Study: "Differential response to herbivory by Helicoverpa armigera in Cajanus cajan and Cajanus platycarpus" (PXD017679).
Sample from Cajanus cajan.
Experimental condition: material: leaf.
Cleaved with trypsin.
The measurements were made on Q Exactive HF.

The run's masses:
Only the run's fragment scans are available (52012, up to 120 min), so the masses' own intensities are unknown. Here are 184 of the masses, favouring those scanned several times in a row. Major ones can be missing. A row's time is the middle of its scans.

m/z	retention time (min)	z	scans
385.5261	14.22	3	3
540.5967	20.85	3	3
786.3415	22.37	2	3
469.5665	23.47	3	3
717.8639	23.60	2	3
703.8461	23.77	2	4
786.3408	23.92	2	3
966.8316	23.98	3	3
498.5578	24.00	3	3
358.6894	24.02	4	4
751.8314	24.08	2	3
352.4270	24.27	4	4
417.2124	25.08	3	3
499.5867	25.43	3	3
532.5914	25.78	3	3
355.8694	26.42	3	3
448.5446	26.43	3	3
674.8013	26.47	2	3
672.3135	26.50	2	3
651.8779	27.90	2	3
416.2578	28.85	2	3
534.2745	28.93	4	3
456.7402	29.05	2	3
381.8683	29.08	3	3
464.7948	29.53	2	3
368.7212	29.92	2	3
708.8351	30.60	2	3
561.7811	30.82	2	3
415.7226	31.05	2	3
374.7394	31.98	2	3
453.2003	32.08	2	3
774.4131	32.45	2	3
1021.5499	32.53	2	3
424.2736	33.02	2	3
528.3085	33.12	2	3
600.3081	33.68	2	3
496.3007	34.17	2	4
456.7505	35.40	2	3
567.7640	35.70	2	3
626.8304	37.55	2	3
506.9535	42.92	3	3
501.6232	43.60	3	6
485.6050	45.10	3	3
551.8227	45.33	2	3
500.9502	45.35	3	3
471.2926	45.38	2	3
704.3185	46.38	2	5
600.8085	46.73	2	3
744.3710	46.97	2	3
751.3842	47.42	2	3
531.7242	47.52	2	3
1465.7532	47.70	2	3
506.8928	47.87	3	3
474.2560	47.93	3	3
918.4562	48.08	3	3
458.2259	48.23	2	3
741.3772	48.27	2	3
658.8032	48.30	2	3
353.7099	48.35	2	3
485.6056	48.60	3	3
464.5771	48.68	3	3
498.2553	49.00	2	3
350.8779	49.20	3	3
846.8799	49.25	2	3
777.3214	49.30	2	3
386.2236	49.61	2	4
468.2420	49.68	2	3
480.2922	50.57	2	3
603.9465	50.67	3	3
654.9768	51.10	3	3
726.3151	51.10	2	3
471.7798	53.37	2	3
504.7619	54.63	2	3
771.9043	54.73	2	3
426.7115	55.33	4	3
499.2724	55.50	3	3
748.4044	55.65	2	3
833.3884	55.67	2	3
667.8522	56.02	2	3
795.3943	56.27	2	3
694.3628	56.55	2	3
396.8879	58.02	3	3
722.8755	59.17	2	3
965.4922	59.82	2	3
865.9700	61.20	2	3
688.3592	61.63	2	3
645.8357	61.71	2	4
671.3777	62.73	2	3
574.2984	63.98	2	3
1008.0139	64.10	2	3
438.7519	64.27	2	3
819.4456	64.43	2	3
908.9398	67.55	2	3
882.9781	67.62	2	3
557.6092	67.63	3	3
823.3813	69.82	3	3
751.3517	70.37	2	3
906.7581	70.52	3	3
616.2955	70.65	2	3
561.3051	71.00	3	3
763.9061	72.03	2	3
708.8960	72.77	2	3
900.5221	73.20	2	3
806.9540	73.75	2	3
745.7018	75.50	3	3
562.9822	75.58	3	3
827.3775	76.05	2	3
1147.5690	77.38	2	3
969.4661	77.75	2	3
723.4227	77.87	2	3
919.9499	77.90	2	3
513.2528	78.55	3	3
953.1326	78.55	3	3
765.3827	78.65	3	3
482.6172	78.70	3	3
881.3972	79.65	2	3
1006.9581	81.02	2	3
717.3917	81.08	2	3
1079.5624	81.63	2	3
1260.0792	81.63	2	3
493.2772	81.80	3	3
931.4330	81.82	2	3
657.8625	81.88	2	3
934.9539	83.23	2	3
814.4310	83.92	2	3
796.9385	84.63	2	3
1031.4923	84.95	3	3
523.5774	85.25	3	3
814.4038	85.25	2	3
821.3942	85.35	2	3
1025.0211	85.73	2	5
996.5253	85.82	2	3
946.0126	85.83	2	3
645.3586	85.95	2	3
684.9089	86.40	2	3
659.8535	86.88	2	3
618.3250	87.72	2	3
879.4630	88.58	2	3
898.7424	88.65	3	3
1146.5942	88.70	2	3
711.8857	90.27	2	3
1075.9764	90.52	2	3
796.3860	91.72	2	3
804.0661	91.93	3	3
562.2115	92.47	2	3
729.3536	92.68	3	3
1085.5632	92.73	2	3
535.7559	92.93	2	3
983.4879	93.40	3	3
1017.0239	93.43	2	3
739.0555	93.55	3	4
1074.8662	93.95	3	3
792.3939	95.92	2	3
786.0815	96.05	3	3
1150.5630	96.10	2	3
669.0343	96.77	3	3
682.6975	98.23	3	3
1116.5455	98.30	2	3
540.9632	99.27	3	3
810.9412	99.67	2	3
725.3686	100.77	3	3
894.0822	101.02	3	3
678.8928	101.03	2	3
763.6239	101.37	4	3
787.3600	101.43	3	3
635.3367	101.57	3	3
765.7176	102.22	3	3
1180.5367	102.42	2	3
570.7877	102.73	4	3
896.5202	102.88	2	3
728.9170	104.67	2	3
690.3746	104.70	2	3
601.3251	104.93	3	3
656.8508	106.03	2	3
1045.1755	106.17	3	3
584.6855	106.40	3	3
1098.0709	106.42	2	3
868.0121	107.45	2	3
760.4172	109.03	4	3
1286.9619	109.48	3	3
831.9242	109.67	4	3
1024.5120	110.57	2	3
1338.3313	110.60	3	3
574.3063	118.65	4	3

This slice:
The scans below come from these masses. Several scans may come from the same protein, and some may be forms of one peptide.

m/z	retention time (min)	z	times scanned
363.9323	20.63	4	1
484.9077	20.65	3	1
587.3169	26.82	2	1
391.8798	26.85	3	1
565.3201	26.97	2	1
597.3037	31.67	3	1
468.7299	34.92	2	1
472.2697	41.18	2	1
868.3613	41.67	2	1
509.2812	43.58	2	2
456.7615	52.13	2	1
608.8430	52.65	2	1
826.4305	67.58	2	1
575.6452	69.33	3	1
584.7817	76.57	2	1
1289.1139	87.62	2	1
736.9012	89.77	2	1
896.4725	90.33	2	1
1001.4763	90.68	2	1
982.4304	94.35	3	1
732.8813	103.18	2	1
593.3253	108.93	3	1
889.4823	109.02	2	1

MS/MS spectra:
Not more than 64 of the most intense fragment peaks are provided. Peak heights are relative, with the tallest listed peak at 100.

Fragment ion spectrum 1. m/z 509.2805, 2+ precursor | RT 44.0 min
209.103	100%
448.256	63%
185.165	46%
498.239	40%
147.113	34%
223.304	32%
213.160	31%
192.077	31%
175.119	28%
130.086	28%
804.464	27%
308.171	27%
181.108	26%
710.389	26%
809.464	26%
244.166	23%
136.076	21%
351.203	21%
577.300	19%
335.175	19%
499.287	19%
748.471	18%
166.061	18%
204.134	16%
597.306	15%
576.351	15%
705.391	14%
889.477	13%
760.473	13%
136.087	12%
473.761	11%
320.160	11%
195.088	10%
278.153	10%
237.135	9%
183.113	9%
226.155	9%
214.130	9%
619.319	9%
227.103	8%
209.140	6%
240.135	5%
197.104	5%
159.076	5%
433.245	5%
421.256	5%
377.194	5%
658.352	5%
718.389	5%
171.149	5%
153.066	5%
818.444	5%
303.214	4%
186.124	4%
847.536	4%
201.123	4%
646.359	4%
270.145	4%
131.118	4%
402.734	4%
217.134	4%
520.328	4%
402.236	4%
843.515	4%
ID: AHVLVYGMK, 99%
Protein: Ubiquitin-like 1-activating enzyme E1A (KK1_033348, A0A151RRG2)
What each peak is:
130.086 → y1-NH3
136.076 → Imm-Y
147.113 → y1
181.108 → a2
209.103 → b2
278.153 → y2
308.171 → b3
320.160 → internal VYG
335.175 → y3
421.256 → b4
433.245 → internal LVYG
473.761 → y8++
498.239 → y4
520.328 → b5
597.306 → y5
710.389 → y6
809.464 → y7
Probably mixed in: IVVEKPFGK (2+), giving y2 204.134, b2 213.160, y3 351.203, y4 448.256, y5 576.351, y6 705.391, y7 804.464

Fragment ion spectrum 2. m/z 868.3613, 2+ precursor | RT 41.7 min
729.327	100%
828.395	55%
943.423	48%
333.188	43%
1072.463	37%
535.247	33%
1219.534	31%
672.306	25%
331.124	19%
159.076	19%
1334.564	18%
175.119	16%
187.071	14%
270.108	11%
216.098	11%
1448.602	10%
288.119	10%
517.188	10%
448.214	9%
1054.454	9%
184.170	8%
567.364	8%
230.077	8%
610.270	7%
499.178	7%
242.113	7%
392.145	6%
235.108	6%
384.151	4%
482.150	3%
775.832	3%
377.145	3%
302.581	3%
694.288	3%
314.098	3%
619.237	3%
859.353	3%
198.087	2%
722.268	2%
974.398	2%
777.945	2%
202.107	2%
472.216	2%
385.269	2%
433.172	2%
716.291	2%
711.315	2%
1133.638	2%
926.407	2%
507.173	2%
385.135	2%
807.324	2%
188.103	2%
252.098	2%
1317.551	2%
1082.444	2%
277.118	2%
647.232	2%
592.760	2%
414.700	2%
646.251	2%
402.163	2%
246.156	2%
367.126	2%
ID: DATNDFEDVGHSDSAR, 99%
Protein: Cytochrome b5 isoform 1 (KK1_033621, A0A151RQQ6)
What each peak is:
159.076 → a2
175.119 → y1
187.071 → b2
188.103 → internal TN-CO
198.087 → internal TN-H2O
216.098 → internal TN
230.077 → internal ND
246.156 → y2
270.108 → b3-H2O
277.118 → internal FE
288.119 → b3
331.124 → internal TND
333.188 → y3
377.145 → internal NDF
384.151 → b4-H2O
385.135 → b4-NH3
392.145 → internal DFE
402.163 → b4
414.700 → y8++
448.214 → y4
472.216 → y9++
499.178 → b5-H2O
507.173 → internal DFED
517.188 → b5
535.247 → y5
610.270 → y11++
646.251 → b6-H2O
647.232 → b6-NH3
672.306 → y6
711.315 → y7-H2O
716.291 → y13-NH3++
729.327 → y7
828.395 → y8
859.353 → prec-H2O++
943.423 → y9
1054.454 → y10-H2O
1072.463 → y10
1219.534 → y11
1334.564 → y12
1448.602 → y13

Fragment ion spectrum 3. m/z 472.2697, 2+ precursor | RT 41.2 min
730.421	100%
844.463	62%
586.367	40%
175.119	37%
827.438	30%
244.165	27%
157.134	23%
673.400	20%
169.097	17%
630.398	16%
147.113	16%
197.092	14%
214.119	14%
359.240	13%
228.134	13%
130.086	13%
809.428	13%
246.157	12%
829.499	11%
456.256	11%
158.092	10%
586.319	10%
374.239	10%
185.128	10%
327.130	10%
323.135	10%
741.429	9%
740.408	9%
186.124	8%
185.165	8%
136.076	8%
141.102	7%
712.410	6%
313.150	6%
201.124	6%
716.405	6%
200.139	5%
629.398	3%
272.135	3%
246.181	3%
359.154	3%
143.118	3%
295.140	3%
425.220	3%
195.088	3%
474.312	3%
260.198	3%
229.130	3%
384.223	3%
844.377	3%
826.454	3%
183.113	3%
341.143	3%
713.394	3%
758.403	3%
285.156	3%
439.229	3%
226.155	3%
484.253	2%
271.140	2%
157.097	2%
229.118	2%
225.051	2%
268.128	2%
ID: VNGSLNLAR, 99%
Protein: protein-serine/threonine phosphatase (KK1_039065, A0A151RAG9)
What each peak is:
157.134 → internal LA-CO
158.092 → y1-NH3
175.119 → y1
183.113 → internal SL-H2O
185.128 → internal LA
186.124 → a2
197.092 → b2-NH3
200.139 → internal LN-CO
201.124 → internal SL
214.119 → b2
228.134 → internal LN
229.130 → y2-NH3
246.157 → y2
271.140 → b3
341.143 → b4-NH3
359.240 → y3
456.256 → y4-NH3
586.367 → y5
673.400 → y6
712.410 → y7-H2O
713.394 → y7-NH3
730.421 → y7
826.454 → y8-H2O
827.438 → y8-NH3
844.463 → y8

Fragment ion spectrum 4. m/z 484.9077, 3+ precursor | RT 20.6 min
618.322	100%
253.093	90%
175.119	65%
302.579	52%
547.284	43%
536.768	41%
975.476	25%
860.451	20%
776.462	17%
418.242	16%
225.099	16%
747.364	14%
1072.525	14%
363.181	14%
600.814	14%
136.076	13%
ID: DHKPDLEAEKDR, 99%
Protein: protein-serine/threonine phosphatase (KK1_039065, A0A151RAG9)
What each peak is:
175.119 → y1
225.099 → a2
253.093 → b2
363.181 → b3-H2O
418.242 → y3
536.768 → y9++
547.284 → y4
600.814 → y10++
618.322 → y5
747.364 → y6
860.451 → y7
975.476 → y8
1072.525 → y9

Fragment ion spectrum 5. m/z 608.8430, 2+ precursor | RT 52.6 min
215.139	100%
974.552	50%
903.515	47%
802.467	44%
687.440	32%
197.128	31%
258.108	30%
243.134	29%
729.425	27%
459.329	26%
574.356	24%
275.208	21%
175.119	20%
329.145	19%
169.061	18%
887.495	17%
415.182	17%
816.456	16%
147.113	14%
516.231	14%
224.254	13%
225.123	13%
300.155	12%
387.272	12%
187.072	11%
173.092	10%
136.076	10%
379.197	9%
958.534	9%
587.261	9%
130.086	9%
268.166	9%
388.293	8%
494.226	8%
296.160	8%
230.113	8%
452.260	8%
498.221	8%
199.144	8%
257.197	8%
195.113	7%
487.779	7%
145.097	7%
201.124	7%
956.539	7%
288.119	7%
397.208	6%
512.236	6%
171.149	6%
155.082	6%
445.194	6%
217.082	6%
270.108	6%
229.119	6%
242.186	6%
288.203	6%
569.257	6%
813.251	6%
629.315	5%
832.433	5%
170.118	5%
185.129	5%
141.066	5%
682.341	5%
ID: ELATDIDALKK, 99%
Protein: Cyanobacterial aminoacyl-tRNA synthetase CAAD domain-containing protein (KK1_029501, A0A151S1Y7)
What each peak is:
130.086 → y1-NH3
145.097 → internal AT-CO
147.113 → y1
155.082 → internal AT-H2O
173.092 → internal AT
185.129 → internal LA
187.072 → internal DA
201.124 → internal DI-CO
215.139 → a2
217.082 → internal TD
225.123 → b2-H2O
229.119 → internal DI
242.186 → internal LK
243.134 → b2
257.197 → y2-H2O
270.108 → internal ATD-H2O
275.208 → y2
288.119 → internal ATD
296.160 → b3-H2O
300.155 → internal IDA
388.293 → y3
397.208 → b4-H2O
415.182 → internal DIDA
445.194 → internal TDID
452.260 → y8++
459.329 → y4
487.779 → y9++
512.236 → b5-H2O
574.356 → y5
687.440 → y6
802.467 → y7
903.515 → y8
956.539 → y9-H2O
974.552 → y9

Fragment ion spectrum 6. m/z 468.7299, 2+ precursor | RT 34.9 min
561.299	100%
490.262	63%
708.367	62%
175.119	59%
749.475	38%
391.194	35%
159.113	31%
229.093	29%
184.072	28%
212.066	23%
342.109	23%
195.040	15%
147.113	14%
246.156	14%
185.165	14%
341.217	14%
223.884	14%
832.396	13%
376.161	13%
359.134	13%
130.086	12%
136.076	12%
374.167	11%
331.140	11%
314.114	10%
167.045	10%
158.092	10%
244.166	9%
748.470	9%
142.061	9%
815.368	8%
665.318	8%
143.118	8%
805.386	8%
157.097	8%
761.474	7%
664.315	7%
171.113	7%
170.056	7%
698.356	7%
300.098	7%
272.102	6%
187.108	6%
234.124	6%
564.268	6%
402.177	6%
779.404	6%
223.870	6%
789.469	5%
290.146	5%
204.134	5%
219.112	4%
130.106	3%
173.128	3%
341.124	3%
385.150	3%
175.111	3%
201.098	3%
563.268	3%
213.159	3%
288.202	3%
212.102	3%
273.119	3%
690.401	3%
ID: NNFAVTDR, 99%
Protein: Cofactor assembly of complex C subunit B (KK1_026969, A0A151S8V1)
What each peak is:
143.118 → internal AV-CO
158.092 → y1-NH3
171.113 → internal AV
175.119 → y1
201.098 → a2
212.066 → b2-NH3
219.112 → internal FA
229.093 → b2
273.119 → y2-NH3
290.146 → y2
359.134 → b3-NH3
374.167 → y3-NH3
376.161 → b3
391.194 → y3
490.262 → y4
561.299 → y5
708.367 → y6
805.386 → y7-NH3

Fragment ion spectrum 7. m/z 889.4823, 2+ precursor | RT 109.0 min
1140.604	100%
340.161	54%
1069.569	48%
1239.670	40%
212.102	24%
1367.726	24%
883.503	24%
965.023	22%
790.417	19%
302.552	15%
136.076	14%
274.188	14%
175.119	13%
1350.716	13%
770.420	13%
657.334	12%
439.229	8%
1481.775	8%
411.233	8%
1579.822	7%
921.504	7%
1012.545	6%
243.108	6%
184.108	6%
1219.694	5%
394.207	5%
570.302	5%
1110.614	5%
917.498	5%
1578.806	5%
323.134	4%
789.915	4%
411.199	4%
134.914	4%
ID: KAPNQVAGEILSFFTR, 99%
Protein: Cofactor assembly of complex C subunit B (KK1_026969, A0A151S8V1)
What each peak is:
175.119 → y1
184.108 → internal PN-CO
212.102 → internal PN
243.108 → internal NQ
340.161 → internal PNQ
394.207 → b4-NH3
411.199 → internal APNQ
411.233 → b4
439.229 → b9-H2O++
570.302 → y4
657.334 → y5
770.420 → y6
789.915 → y14++
883.503 → y7
1012.545 → y8
1069.569 → y9
1140.604 → y10
1239.670 → y11
1350.716 → y12-NH3
1367.726 → y12
1481.775 → y13

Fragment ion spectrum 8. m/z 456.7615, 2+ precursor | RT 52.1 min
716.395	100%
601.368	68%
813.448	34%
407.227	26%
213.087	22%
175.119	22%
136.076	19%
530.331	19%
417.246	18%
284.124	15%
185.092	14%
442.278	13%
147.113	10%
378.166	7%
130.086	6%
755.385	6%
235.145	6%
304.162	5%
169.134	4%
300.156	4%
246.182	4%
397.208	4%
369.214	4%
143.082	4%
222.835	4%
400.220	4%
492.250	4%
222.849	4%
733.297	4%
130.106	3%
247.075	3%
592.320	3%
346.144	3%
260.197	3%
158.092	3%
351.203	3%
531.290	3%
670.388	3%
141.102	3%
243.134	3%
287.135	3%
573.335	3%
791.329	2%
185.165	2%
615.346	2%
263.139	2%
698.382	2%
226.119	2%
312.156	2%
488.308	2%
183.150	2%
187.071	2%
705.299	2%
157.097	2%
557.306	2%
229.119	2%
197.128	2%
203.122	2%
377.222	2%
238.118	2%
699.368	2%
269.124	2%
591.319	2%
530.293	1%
ID: VPDALLER, 99%
Protein: Ubiquitin-like 1-activating enzyme E1A (KK1_033348, A0A151RRG2)
What each peak is:
158.092 → y1-NH3
169.134 → a2
175.119 → y1
185.092 → internal PD-CO
187.071 → internal DA
197.128 → b2
213.087 → internal PD
243.134 → internal LE
284.124 → internal PDA
287.135 → y2-NH3
300.156 → internal DAL
304.162 → y2
312.156 → b3
397.208 → internal PDAL
400.220 → y3-NH3
407.227 → y7++
417.246 → y3
530.331 → y4
601.368 → y5
698.382 → y6-H2O
699.368 → y6-NH3
716.395 → y6
813.448 → y7

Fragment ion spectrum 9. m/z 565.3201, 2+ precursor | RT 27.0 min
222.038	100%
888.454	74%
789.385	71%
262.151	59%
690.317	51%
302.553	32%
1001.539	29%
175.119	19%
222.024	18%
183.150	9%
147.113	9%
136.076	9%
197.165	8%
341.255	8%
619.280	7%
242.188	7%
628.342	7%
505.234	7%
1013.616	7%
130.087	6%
ID: KLVVANAGDSR, 99%
Protein: protein-serine/threonine phosphatase (KK1_039065, A0A151RAG9)
What each peak is:
175.119 → y1
242.188 → b2
262.151 → y2
341.255 → b3
505.234 → y5
619.280 → y6
690.317 → y7
789.385 → y8
888.454 → y9
1001.539 → y10

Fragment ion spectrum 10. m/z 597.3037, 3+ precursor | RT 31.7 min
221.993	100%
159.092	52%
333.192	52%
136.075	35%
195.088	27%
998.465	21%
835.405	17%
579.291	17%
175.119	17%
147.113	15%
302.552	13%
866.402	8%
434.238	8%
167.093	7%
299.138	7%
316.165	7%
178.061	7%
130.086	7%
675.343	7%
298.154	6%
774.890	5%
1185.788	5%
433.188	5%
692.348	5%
ID: none found

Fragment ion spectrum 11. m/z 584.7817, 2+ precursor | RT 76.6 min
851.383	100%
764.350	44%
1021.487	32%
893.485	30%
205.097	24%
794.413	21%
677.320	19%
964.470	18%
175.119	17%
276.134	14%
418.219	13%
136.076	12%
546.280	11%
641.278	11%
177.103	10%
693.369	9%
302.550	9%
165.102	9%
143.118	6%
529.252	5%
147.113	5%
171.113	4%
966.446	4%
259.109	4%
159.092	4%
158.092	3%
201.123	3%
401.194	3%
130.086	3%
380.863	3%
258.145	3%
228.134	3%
ID: FGLSSMQGWR, 99%
Protein: protein-serine/threonine phosphatase (KK1_039065, A0A151RAG9)
What each peak is:
143.118 → internal GL-CO
158.092 → y1-NH3
159.092 → Imm-W
171.113 → internal GL
175.119 → y1
177.103 → a2
201.123 → internal LS
205.097 → b2
258.145 → internal GLS
401.194 → y3-NH3
418.219 → y3
529.252 → y4-NH3
546.280 → y4
677.320 → y5
764.350 → y6
851.383 → y7
964.470 → y8
1021.487 → y9

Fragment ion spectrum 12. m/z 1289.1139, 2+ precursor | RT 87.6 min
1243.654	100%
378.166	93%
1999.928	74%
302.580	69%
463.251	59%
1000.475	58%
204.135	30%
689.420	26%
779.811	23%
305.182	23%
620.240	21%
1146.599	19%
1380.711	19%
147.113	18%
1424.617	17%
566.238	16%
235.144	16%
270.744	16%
ID: VYDVTPFMEDHPGGDEVLLSATGK, 90%
Protein: Cytochrome b5 isoform 1 (KK1_033621, A0A151RQQ6)
What each peak is:
147.113 → y1
204.135 → y2
235.144 → a2
305.182 → y3
378.166 → b3
463.251 → y5
620.240 → internal PFMED
689.420 → y7
1000.475 → y19++
1146.599 → y12
1243.654 → y13
1380.711 → y14
1999.928 → y19

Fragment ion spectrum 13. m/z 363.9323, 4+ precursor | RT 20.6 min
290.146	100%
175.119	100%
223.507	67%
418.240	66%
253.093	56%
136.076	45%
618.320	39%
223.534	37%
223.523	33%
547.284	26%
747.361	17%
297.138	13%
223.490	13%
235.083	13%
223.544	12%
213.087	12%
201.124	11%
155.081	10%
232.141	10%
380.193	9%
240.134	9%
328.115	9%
Same neutral mass as scan 4, at another charge and at about the same time. The peaks in common include scan 4's b2, y1, y3, y4, y5 and y6.
ID: DHKPDLEAEKDR, 99%
Protein: protein-serine/threonine phosphatase (KK1_039065, A0A151RAG9)
What each peak is:
175.119 → y1
213.087 → internal PD
235.083 → b2-H2O
253.093 → b2
290.146 → y2
297.138 → b5++
418.240 → y3
547.284 → y4
618.320 → y5
747.361 → y6

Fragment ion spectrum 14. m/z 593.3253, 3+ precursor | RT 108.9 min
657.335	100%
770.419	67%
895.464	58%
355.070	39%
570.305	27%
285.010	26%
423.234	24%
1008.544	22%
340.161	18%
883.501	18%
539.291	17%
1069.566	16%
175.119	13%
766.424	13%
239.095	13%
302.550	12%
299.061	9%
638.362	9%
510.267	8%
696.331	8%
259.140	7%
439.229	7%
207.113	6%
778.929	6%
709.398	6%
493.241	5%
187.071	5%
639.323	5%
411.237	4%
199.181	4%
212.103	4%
The same neutral mass as scan 7, at another charge and at about the same time. Shared peaks include scan 7's b4, y1, y4, y5, y6, y7 and y9.
ID: KAPNQVAGEILSFFTR, 99%
Protein: Cofactor assembly of complex C subunit B (KK1_026969, A0A151S8V1)
What each peak is:
175.119 → y1
187.071 → internal GE
212.103 → internal PN
259.140 → y2-NH3
340.161 → internal PNQ
411.237 → b4
423.234 → y3
439.229 → b9-H2O++
510.267 → internal PNQVA
539.291 → b5
570.305 → y4
638.362 → b6
639.323 → y5-H2O
657.335 → y5
709.398 → b7
766.424 → b8
770.419 → y6
883.501 → y7
895.464 → b9
1008.544 → b10
1069.566 → y9

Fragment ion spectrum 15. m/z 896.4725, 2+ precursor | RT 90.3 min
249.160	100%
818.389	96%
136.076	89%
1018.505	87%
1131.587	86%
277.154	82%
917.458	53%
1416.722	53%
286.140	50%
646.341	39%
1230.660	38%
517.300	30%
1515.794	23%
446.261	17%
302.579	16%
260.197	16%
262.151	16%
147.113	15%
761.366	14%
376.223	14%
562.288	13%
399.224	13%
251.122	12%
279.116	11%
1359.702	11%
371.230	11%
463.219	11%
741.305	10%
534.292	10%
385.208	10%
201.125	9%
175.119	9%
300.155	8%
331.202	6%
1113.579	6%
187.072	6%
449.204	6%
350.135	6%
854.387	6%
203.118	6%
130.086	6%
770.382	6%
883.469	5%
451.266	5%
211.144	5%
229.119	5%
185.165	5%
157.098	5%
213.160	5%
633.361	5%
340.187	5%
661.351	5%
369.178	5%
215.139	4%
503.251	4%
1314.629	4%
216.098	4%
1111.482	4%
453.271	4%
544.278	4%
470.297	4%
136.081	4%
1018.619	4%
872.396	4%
ID: YLVGEVLTVGDEAGELK, 99%
Protein: 10 kDa chaperonin (KK1_015395, A0A151SYV0)
What each peak is:
130.086 → y1-NH3
136.076 → Imm-Y
147.113 → y1
157.098 → internal VG
185.165 → internal LV-CO
187.072 → internal GE
201.125 → internal TV
213.160 → internal LV
215.139 → internal LT
229.119 → internal EV
249.160 → a2
260.197 → y2
277.154 → b2
286.140 → internal VGE
300.155 → internal GEL
371.230 → y3-H2O
376.223 → b3
385.208 → internal VGEV
399.224 → internal LVGE
446.261 → y4
517.300 → y5
534.292 → a5
544.278 → b5-H2O
562.288 → b5
633.361 → a6
646.341 → y6
661.351 → b6
761.366 → y7
818.389 → y8
917.458 → y9
1018.505 → y10
1113.579 → y11-H2O
1131.587 → y11
1230.660 → y12
1359.702 → y13
1416.722 → y14
1515.794 → y15

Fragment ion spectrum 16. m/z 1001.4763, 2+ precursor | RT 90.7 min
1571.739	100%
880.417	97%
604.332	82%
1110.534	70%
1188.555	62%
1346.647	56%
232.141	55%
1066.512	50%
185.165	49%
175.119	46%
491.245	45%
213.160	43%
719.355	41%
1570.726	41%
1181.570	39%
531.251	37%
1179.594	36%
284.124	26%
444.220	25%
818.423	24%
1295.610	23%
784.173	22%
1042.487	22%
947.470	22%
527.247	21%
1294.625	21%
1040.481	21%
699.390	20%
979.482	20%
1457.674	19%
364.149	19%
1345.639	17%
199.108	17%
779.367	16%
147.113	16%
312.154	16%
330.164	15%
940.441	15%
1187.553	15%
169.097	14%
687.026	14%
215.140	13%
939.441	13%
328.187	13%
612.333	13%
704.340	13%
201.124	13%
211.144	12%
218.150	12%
ID: VLFTDMNAYEVDLGTDAK, 99%
Protein: 10 kDa chaperonin (KK1_015395, A0A151SYV0)
What each peak is:
147.113 → y1
185.165 → a2
201.124 → y2-NH3
213.160 → b2
218.150 → y2
328.187 → internal VDL
364.149 → internal FTD
491.245 → y5
604.332 → y6
719.355 → y7
818.423 → y8
947.470 → y9
1110.534 → y10
1181.570 → y11
1295.610 → y12

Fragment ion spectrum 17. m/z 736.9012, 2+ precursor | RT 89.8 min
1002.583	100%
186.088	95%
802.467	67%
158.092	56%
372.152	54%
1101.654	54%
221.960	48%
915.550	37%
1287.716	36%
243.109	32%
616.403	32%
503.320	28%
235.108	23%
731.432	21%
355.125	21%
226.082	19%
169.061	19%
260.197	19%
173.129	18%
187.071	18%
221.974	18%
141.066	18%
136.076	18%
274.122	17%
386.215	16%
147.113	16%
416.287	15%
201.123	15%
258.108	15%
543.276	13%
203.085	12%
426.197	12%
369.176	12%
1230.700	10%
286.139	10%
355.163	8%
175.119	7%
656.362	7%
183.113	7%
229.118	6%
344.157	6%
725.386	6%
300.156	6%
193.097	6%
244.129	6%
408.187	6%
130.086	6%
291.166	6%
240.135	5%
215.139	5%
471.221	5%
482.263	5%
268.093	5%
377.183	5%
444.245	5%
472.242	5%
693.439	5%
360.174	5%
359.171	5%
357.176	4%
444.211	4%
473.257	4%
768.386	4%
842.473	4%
ID: NAGEVSIADLSGVLK, 99%
Protein: Ubiquitin-like 1-activating enzyme E1A (KK1_033348, A0A151RRG2)
What each peak is:
130.086 → y1-NH3
147.113 → y1
158.092 → a2
169.061 → b2-NH3
173.129 → internal SI-CO
183.113 → internal SI-H2O
186.088 → b2
187.071 → internal GE
201.123 → internal SI
226.082 → b3-NH3
229.118 → internal EV
243.109 → b3
244.129 → internal SGV
258.108 → internal AGE
260.197 → y2
286.139 → internal GEV
300.156 → internal IAD
344.157 → a4
355.125 → b4-NH3
357.176 → internal AGEV
372.152 → b4
416.287 → y4
471.221 → b5
503.320 → y5
616.403 → y6
731.432 → y7
802.467 → y8
915.550 → y9
1002.583 → y10
1101.654 → y11
1230.700 → y12
1287.716 → y13

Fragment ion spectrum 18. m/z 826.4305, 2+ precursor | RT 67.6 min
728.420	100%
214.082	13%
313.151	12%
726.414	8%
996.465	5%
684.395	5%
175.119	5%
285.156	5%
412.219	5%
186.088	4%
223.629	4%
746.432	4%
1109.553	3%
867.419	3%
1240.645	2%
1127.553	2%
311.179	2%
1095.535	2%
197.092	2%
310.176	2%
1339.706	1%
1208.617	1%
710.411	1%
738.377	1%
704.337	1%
ID: no peptide assigned

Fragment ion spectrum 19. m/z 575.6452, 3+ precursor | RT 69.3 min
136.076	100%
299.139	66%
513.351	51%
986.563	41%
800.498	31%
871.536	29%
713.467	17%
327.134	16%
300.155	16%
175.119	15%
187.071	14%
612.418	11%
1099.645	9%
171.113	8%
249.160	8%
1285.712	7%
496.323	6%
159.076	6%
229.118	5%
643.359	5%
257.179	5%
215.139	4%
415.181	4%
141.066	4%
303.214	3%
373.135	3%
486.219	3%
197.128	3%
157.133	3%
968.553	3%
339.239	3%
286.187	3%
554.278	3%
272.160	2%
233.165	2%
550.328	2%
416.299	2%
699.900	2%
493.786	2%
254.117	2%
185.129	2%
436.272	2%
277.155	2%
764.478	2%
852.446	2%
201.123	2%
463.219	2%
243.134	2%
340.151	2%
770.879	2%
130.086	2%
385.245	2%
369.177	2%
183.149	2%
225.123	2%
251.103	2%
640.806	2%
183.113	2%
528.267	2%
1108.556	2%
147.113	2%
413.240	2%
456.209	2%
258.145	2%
ID: YYIGEIDASTVPVK[+14.0157]R, 25%
Protein: Cytochrome b5 isoform 1 (KK1_033621, A0A151RQQ6), if the peptide is right
What each peak is:
136.076 → Imm-Y
141.066 → internal AS-H2O
159.076 → internal AS
171.113 → internal IG
175.119 → y1
183.113 → internal TV-H2O
187.071 → internal GE
197.128 → internal VP
201.123 → internal TV
215.139 → internal EI-CO
225.123 → internal EI-H2O
229.118 → internal ID
243.134 → internal EI
249.160 → internal YI-CO
257.179 → y4++
277.155 → internal YI
299.139 → a2
300.155 → internal IGE
327.134 → b2
339.239 → internal PVK[+14.0157]
413.240 → internal IGEI
415.181 → internal GEID
416.299 → y3
436.272 → y8++
463.219 → internal YIGE
493.786 → y9++
496.323 → y4-NH3
513.351 → y4
550.328 → y10++
612.418 → y5
643.359 → y12++
699.900 → y13++
713.467 → y6
800.498 → y7
871.536 → y8
968.553 → y9-H2O
986.563 → y9
1099.645 → y10
1285.712 → y12

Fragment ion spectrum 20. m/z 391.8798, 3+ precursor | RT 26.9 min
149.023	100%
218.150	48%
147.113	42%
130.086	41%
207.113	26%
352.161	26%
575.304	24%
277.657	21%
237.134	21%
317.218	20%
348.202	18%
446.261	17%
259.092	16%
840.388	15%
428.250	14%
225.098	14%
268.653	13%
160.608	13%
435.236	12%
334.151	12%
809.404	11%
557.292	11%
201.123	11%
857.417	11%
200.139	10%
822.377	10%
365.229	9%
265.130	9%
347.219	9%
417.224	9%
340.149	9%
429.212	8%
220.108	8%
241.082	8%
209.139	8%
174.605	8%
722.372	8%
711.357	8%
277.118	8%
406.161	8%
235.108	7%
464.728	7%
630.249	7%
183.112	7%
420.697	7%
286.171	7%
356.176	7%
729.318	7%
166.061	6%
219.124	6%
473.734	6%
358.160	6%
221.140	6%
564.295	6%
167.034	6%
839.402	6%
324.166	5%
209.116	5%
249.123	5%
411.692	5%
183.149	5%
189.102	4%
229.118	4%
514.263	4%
ID: KVHSFEEVAK, 99%
Protein: Cytochrome b5 isoform 1 (KK1_033621, A0A151RQQ6)
What each peak is:
130.086 → y1-NH3
147.113 → y1
174.605 → b3-NH3++
200.139 → y2-H2O
201.123 → y2-NH3
207.113 → internal SF-CO
209.139 → internal VH-CO
218.150 → y2
225.098 → internal HS
229.118 → internal EV
235.108 → internal SF
237.134 → internal VH
241.082 → internal EE-H2O
249.123 → internal FE-CO
259.092 → internal EE
277.118 → internal FE
317.218 → y3
324.166 → internal VHS
340.149 → internal EEV-H2O
347.219 → b3-H2O
348.202 → b3-NH3
356.176 → b6-NH3++
358.160 → internal EEV
365.229 → b3
406.161 → internal FEE
420.697 → b7-NH3++
428.250 → y4-H2O
429.212 → b7++
435.236 → b4-NH3
446.261 → y4
464.728 → y8-H2O++
473.734 → y8++
514.263 → b9++
557.292 → y5-H2O
575.304 → y5
722.372 → y6
809.404 → y7
839.402 → b7-H2O
840.388 → b7-NH3
857.417 → b7

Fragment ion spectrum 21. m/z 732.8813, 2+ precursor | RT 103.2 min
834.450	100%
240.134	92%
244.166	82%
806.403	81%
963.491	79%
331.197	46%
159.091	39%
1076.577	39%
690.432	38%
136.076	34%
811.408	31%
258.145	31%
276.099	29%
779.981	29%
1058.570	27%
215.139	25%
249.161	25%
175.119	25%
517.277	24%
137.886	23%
ID: LSGMLEGFIWSPK, 99%
Protein: protein-serine/threonine phosphatase (KK1_039065, A0A151RAG9)
What each peak is:
159.091 → Imm-W
240.134 → b3-H2O
244.166 → y2
258.145 → b3
276.099 → internal SGM
331.197 → y3
517.277 → y4
834.450 → y7
963.491 → y8
1058.570 → y9-H2O
1076.577 → y9

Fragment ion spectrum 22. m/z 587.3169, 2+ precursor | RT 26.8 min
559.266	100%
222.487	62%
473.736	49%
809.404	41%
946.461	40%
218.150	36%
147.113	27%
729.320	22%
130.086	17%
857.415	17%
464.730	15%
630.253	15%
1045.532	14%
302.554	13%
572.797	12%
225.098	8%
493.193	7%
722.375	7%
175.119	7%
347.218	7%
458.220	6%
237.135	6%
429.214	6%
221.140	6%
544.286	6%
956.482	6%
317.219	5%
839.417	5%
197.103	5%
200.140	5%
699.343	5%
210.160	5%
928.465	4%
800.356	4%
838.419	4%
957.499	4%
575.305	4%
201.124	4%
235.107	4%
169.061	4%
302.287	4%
Same neutral mass as scan 20, in a different charge state and at about the same time. Recurring here: that scan's b7++, y1, y2, y3, y5, y6, y7 and y8++.
ID: KVHSFEEVAK, 99%
Protein: Cytochrome b5 isoform 1 (KK1_033621, A0A151RQQ6)
What each peak is:
130.086 → y1-NH3
147.113 → y1
197.103 → internal HS-CO
200.140 → y2-H2O
201.124 → y2-NH3
210.160 → b2-H2O
218.150 → y2
225.098 → internal HS
235.107 → internal SF
237.135 → internal VH
317.219 → y3
347.218 → b3-H2O
429.214 → b7++
464.730 → y8-H2O++
473.736 → y8++
493.193 → internal SFEE
575.305 → y5
722.375 → y6
809.404 → y7
857.415 → b7
946.461 → y8
956.482 → b8
1045.532 → y9

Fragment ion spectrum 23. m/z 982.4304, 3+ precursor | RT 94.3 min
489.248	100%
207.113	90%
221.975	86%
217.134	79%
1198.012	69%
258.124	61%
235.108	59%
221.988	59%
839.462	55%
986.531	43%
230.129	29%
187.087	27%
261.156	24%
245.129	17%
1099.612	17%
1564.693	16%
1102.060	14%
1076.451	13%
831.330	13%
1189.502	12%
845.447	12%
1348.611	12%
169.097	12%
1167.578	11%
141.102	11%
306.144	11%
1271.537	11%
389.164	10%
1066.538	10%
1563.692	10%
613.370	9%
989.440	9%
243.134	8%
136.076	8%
ID: unassigned

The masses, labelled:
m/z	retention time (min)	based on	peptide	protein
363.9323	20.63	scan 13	DHKPDLEAEKDR	protein-serine/threonine phosphatase (A0A151RAG9)
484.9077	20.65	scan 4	DHKPDLEAEKDR	protein-serine/threonine phosphatase (A0A151RAG9)
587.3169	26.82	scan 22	KVHSFEEVAK	Cytochrome b5 isoform 1 (A0A151RQQ6)
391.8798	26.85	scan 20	KVHSFEEVAK	Cytochrome b5 isoform 1 (A0A151RQQ6)
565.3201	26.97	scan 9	KLVVANAGDSR	protein-serine/threonine phosphatase (A0A151RAG9)
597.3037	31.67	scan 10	unknown	-
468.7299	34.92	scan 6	NNFAVTDR	Cofactor assembly of complex C subunit B (A0A151S8V1)
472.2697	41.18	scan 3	VNGSLNLAR	protein-serine/threonine phosphatase (A0A151RAG9)
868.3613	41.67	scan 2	DATNDFEDVGHSDSAR	Cytochrome b5 isoform 1 (A0A151RQQ6)
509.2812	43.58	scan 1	AHVLVYGMK	Ubiquitin-like 1-activating enzyme E1A (A0A151RRG2)
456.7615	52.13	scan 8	VPDALLER	Ubiquitin-like 1-activating enzyme E1A (A0A151RRG2)
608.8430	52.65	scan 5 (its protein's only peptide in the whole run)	ELATDIDALKK	Cyanobacterial aminoacyl-tRNA synthetase CAAD domain-containing protein (A0A151S1Y7) (rests on one peptide)
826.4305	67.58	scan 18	unknown	-
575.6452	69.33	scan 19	YYIGEIDASTVPVK[+14.0157]R (only a guess)	Cytochrome b5 isoform 1 (A0A151RQQ6), if the peptide is right
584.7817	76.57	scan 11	FGLSSMQGWR	protein-serine/threonine phosphatase (A0A151RAG9)
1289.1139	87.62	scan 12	VYDVTPFMEDHPGGDEVLLSATGK	Cytochrome b5 isoform 1 (A0A151RQQ6)
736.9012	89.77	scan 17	NAGEVSIADLSGVLK	Ubiquitin-like 1-activating enzyme E1A (A0A151RRG2)
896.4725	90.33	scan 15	YLVGEVLTVGDEAGELK	10 kDa chaperonin (A0A151SYV0)
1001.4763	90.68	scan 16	VLFTDMNAYEVDLGTDAK	10 kDa chaperonin (A0A151SYV0)
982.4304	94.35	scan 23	unknown	-
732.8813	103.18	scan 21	LSGMLEGFIWSPK	protein-serine/threonine phosphatase (A0A151RAG9)
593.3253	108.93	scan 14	KAPNQVAGEILSFFTR	Cofactor assembly of complex C subunit B (A0A151S8V1)
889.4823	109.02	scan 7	KAPNQVAGEILSFFTR	Cofactor assembly of complex C subunit B (A0A151S8V1)

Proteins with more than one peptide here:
- Scans 1, 8 and 17: 3 peptides of Ubiquitin-like 1-activating enzyme E1A (KK1_033348, A0A151RRG2). These scans cover residues 44-52, 239-253 and 269-276 of its 331 residues.
- Scans 2, 12, 20 and 22: 3 peptides of Cytochrome b5 isoform 1 (KK1_033621, A0A151RQQ6). These scans cover residues 6-15 and 30-69 of its 134 residues. Scan 19 may belong here too.
- Scans 3, 4, 9, 11, 13 and 21: 5 peptides of protein-serine/threonine phosphatase (KK1_039065, A0A151RAG9). These scans cover residues 24-33, 121-133, 172-182, 197-208 and 221-229 of its 371 residues.
- Scans 6, 7 and 14: 2 peptides of Cofactor assembly of complex C subunit B (KK1_026969, A0A151S8V1). These scans cover residues 88-111 of its 228 residues.
- Scans 15 and 16: 2 peptides of 10 kDa chaperonin (KK1_015395, A0A151SYV0). These scans cover residues 82-98 and 103-120 of its 134 residues.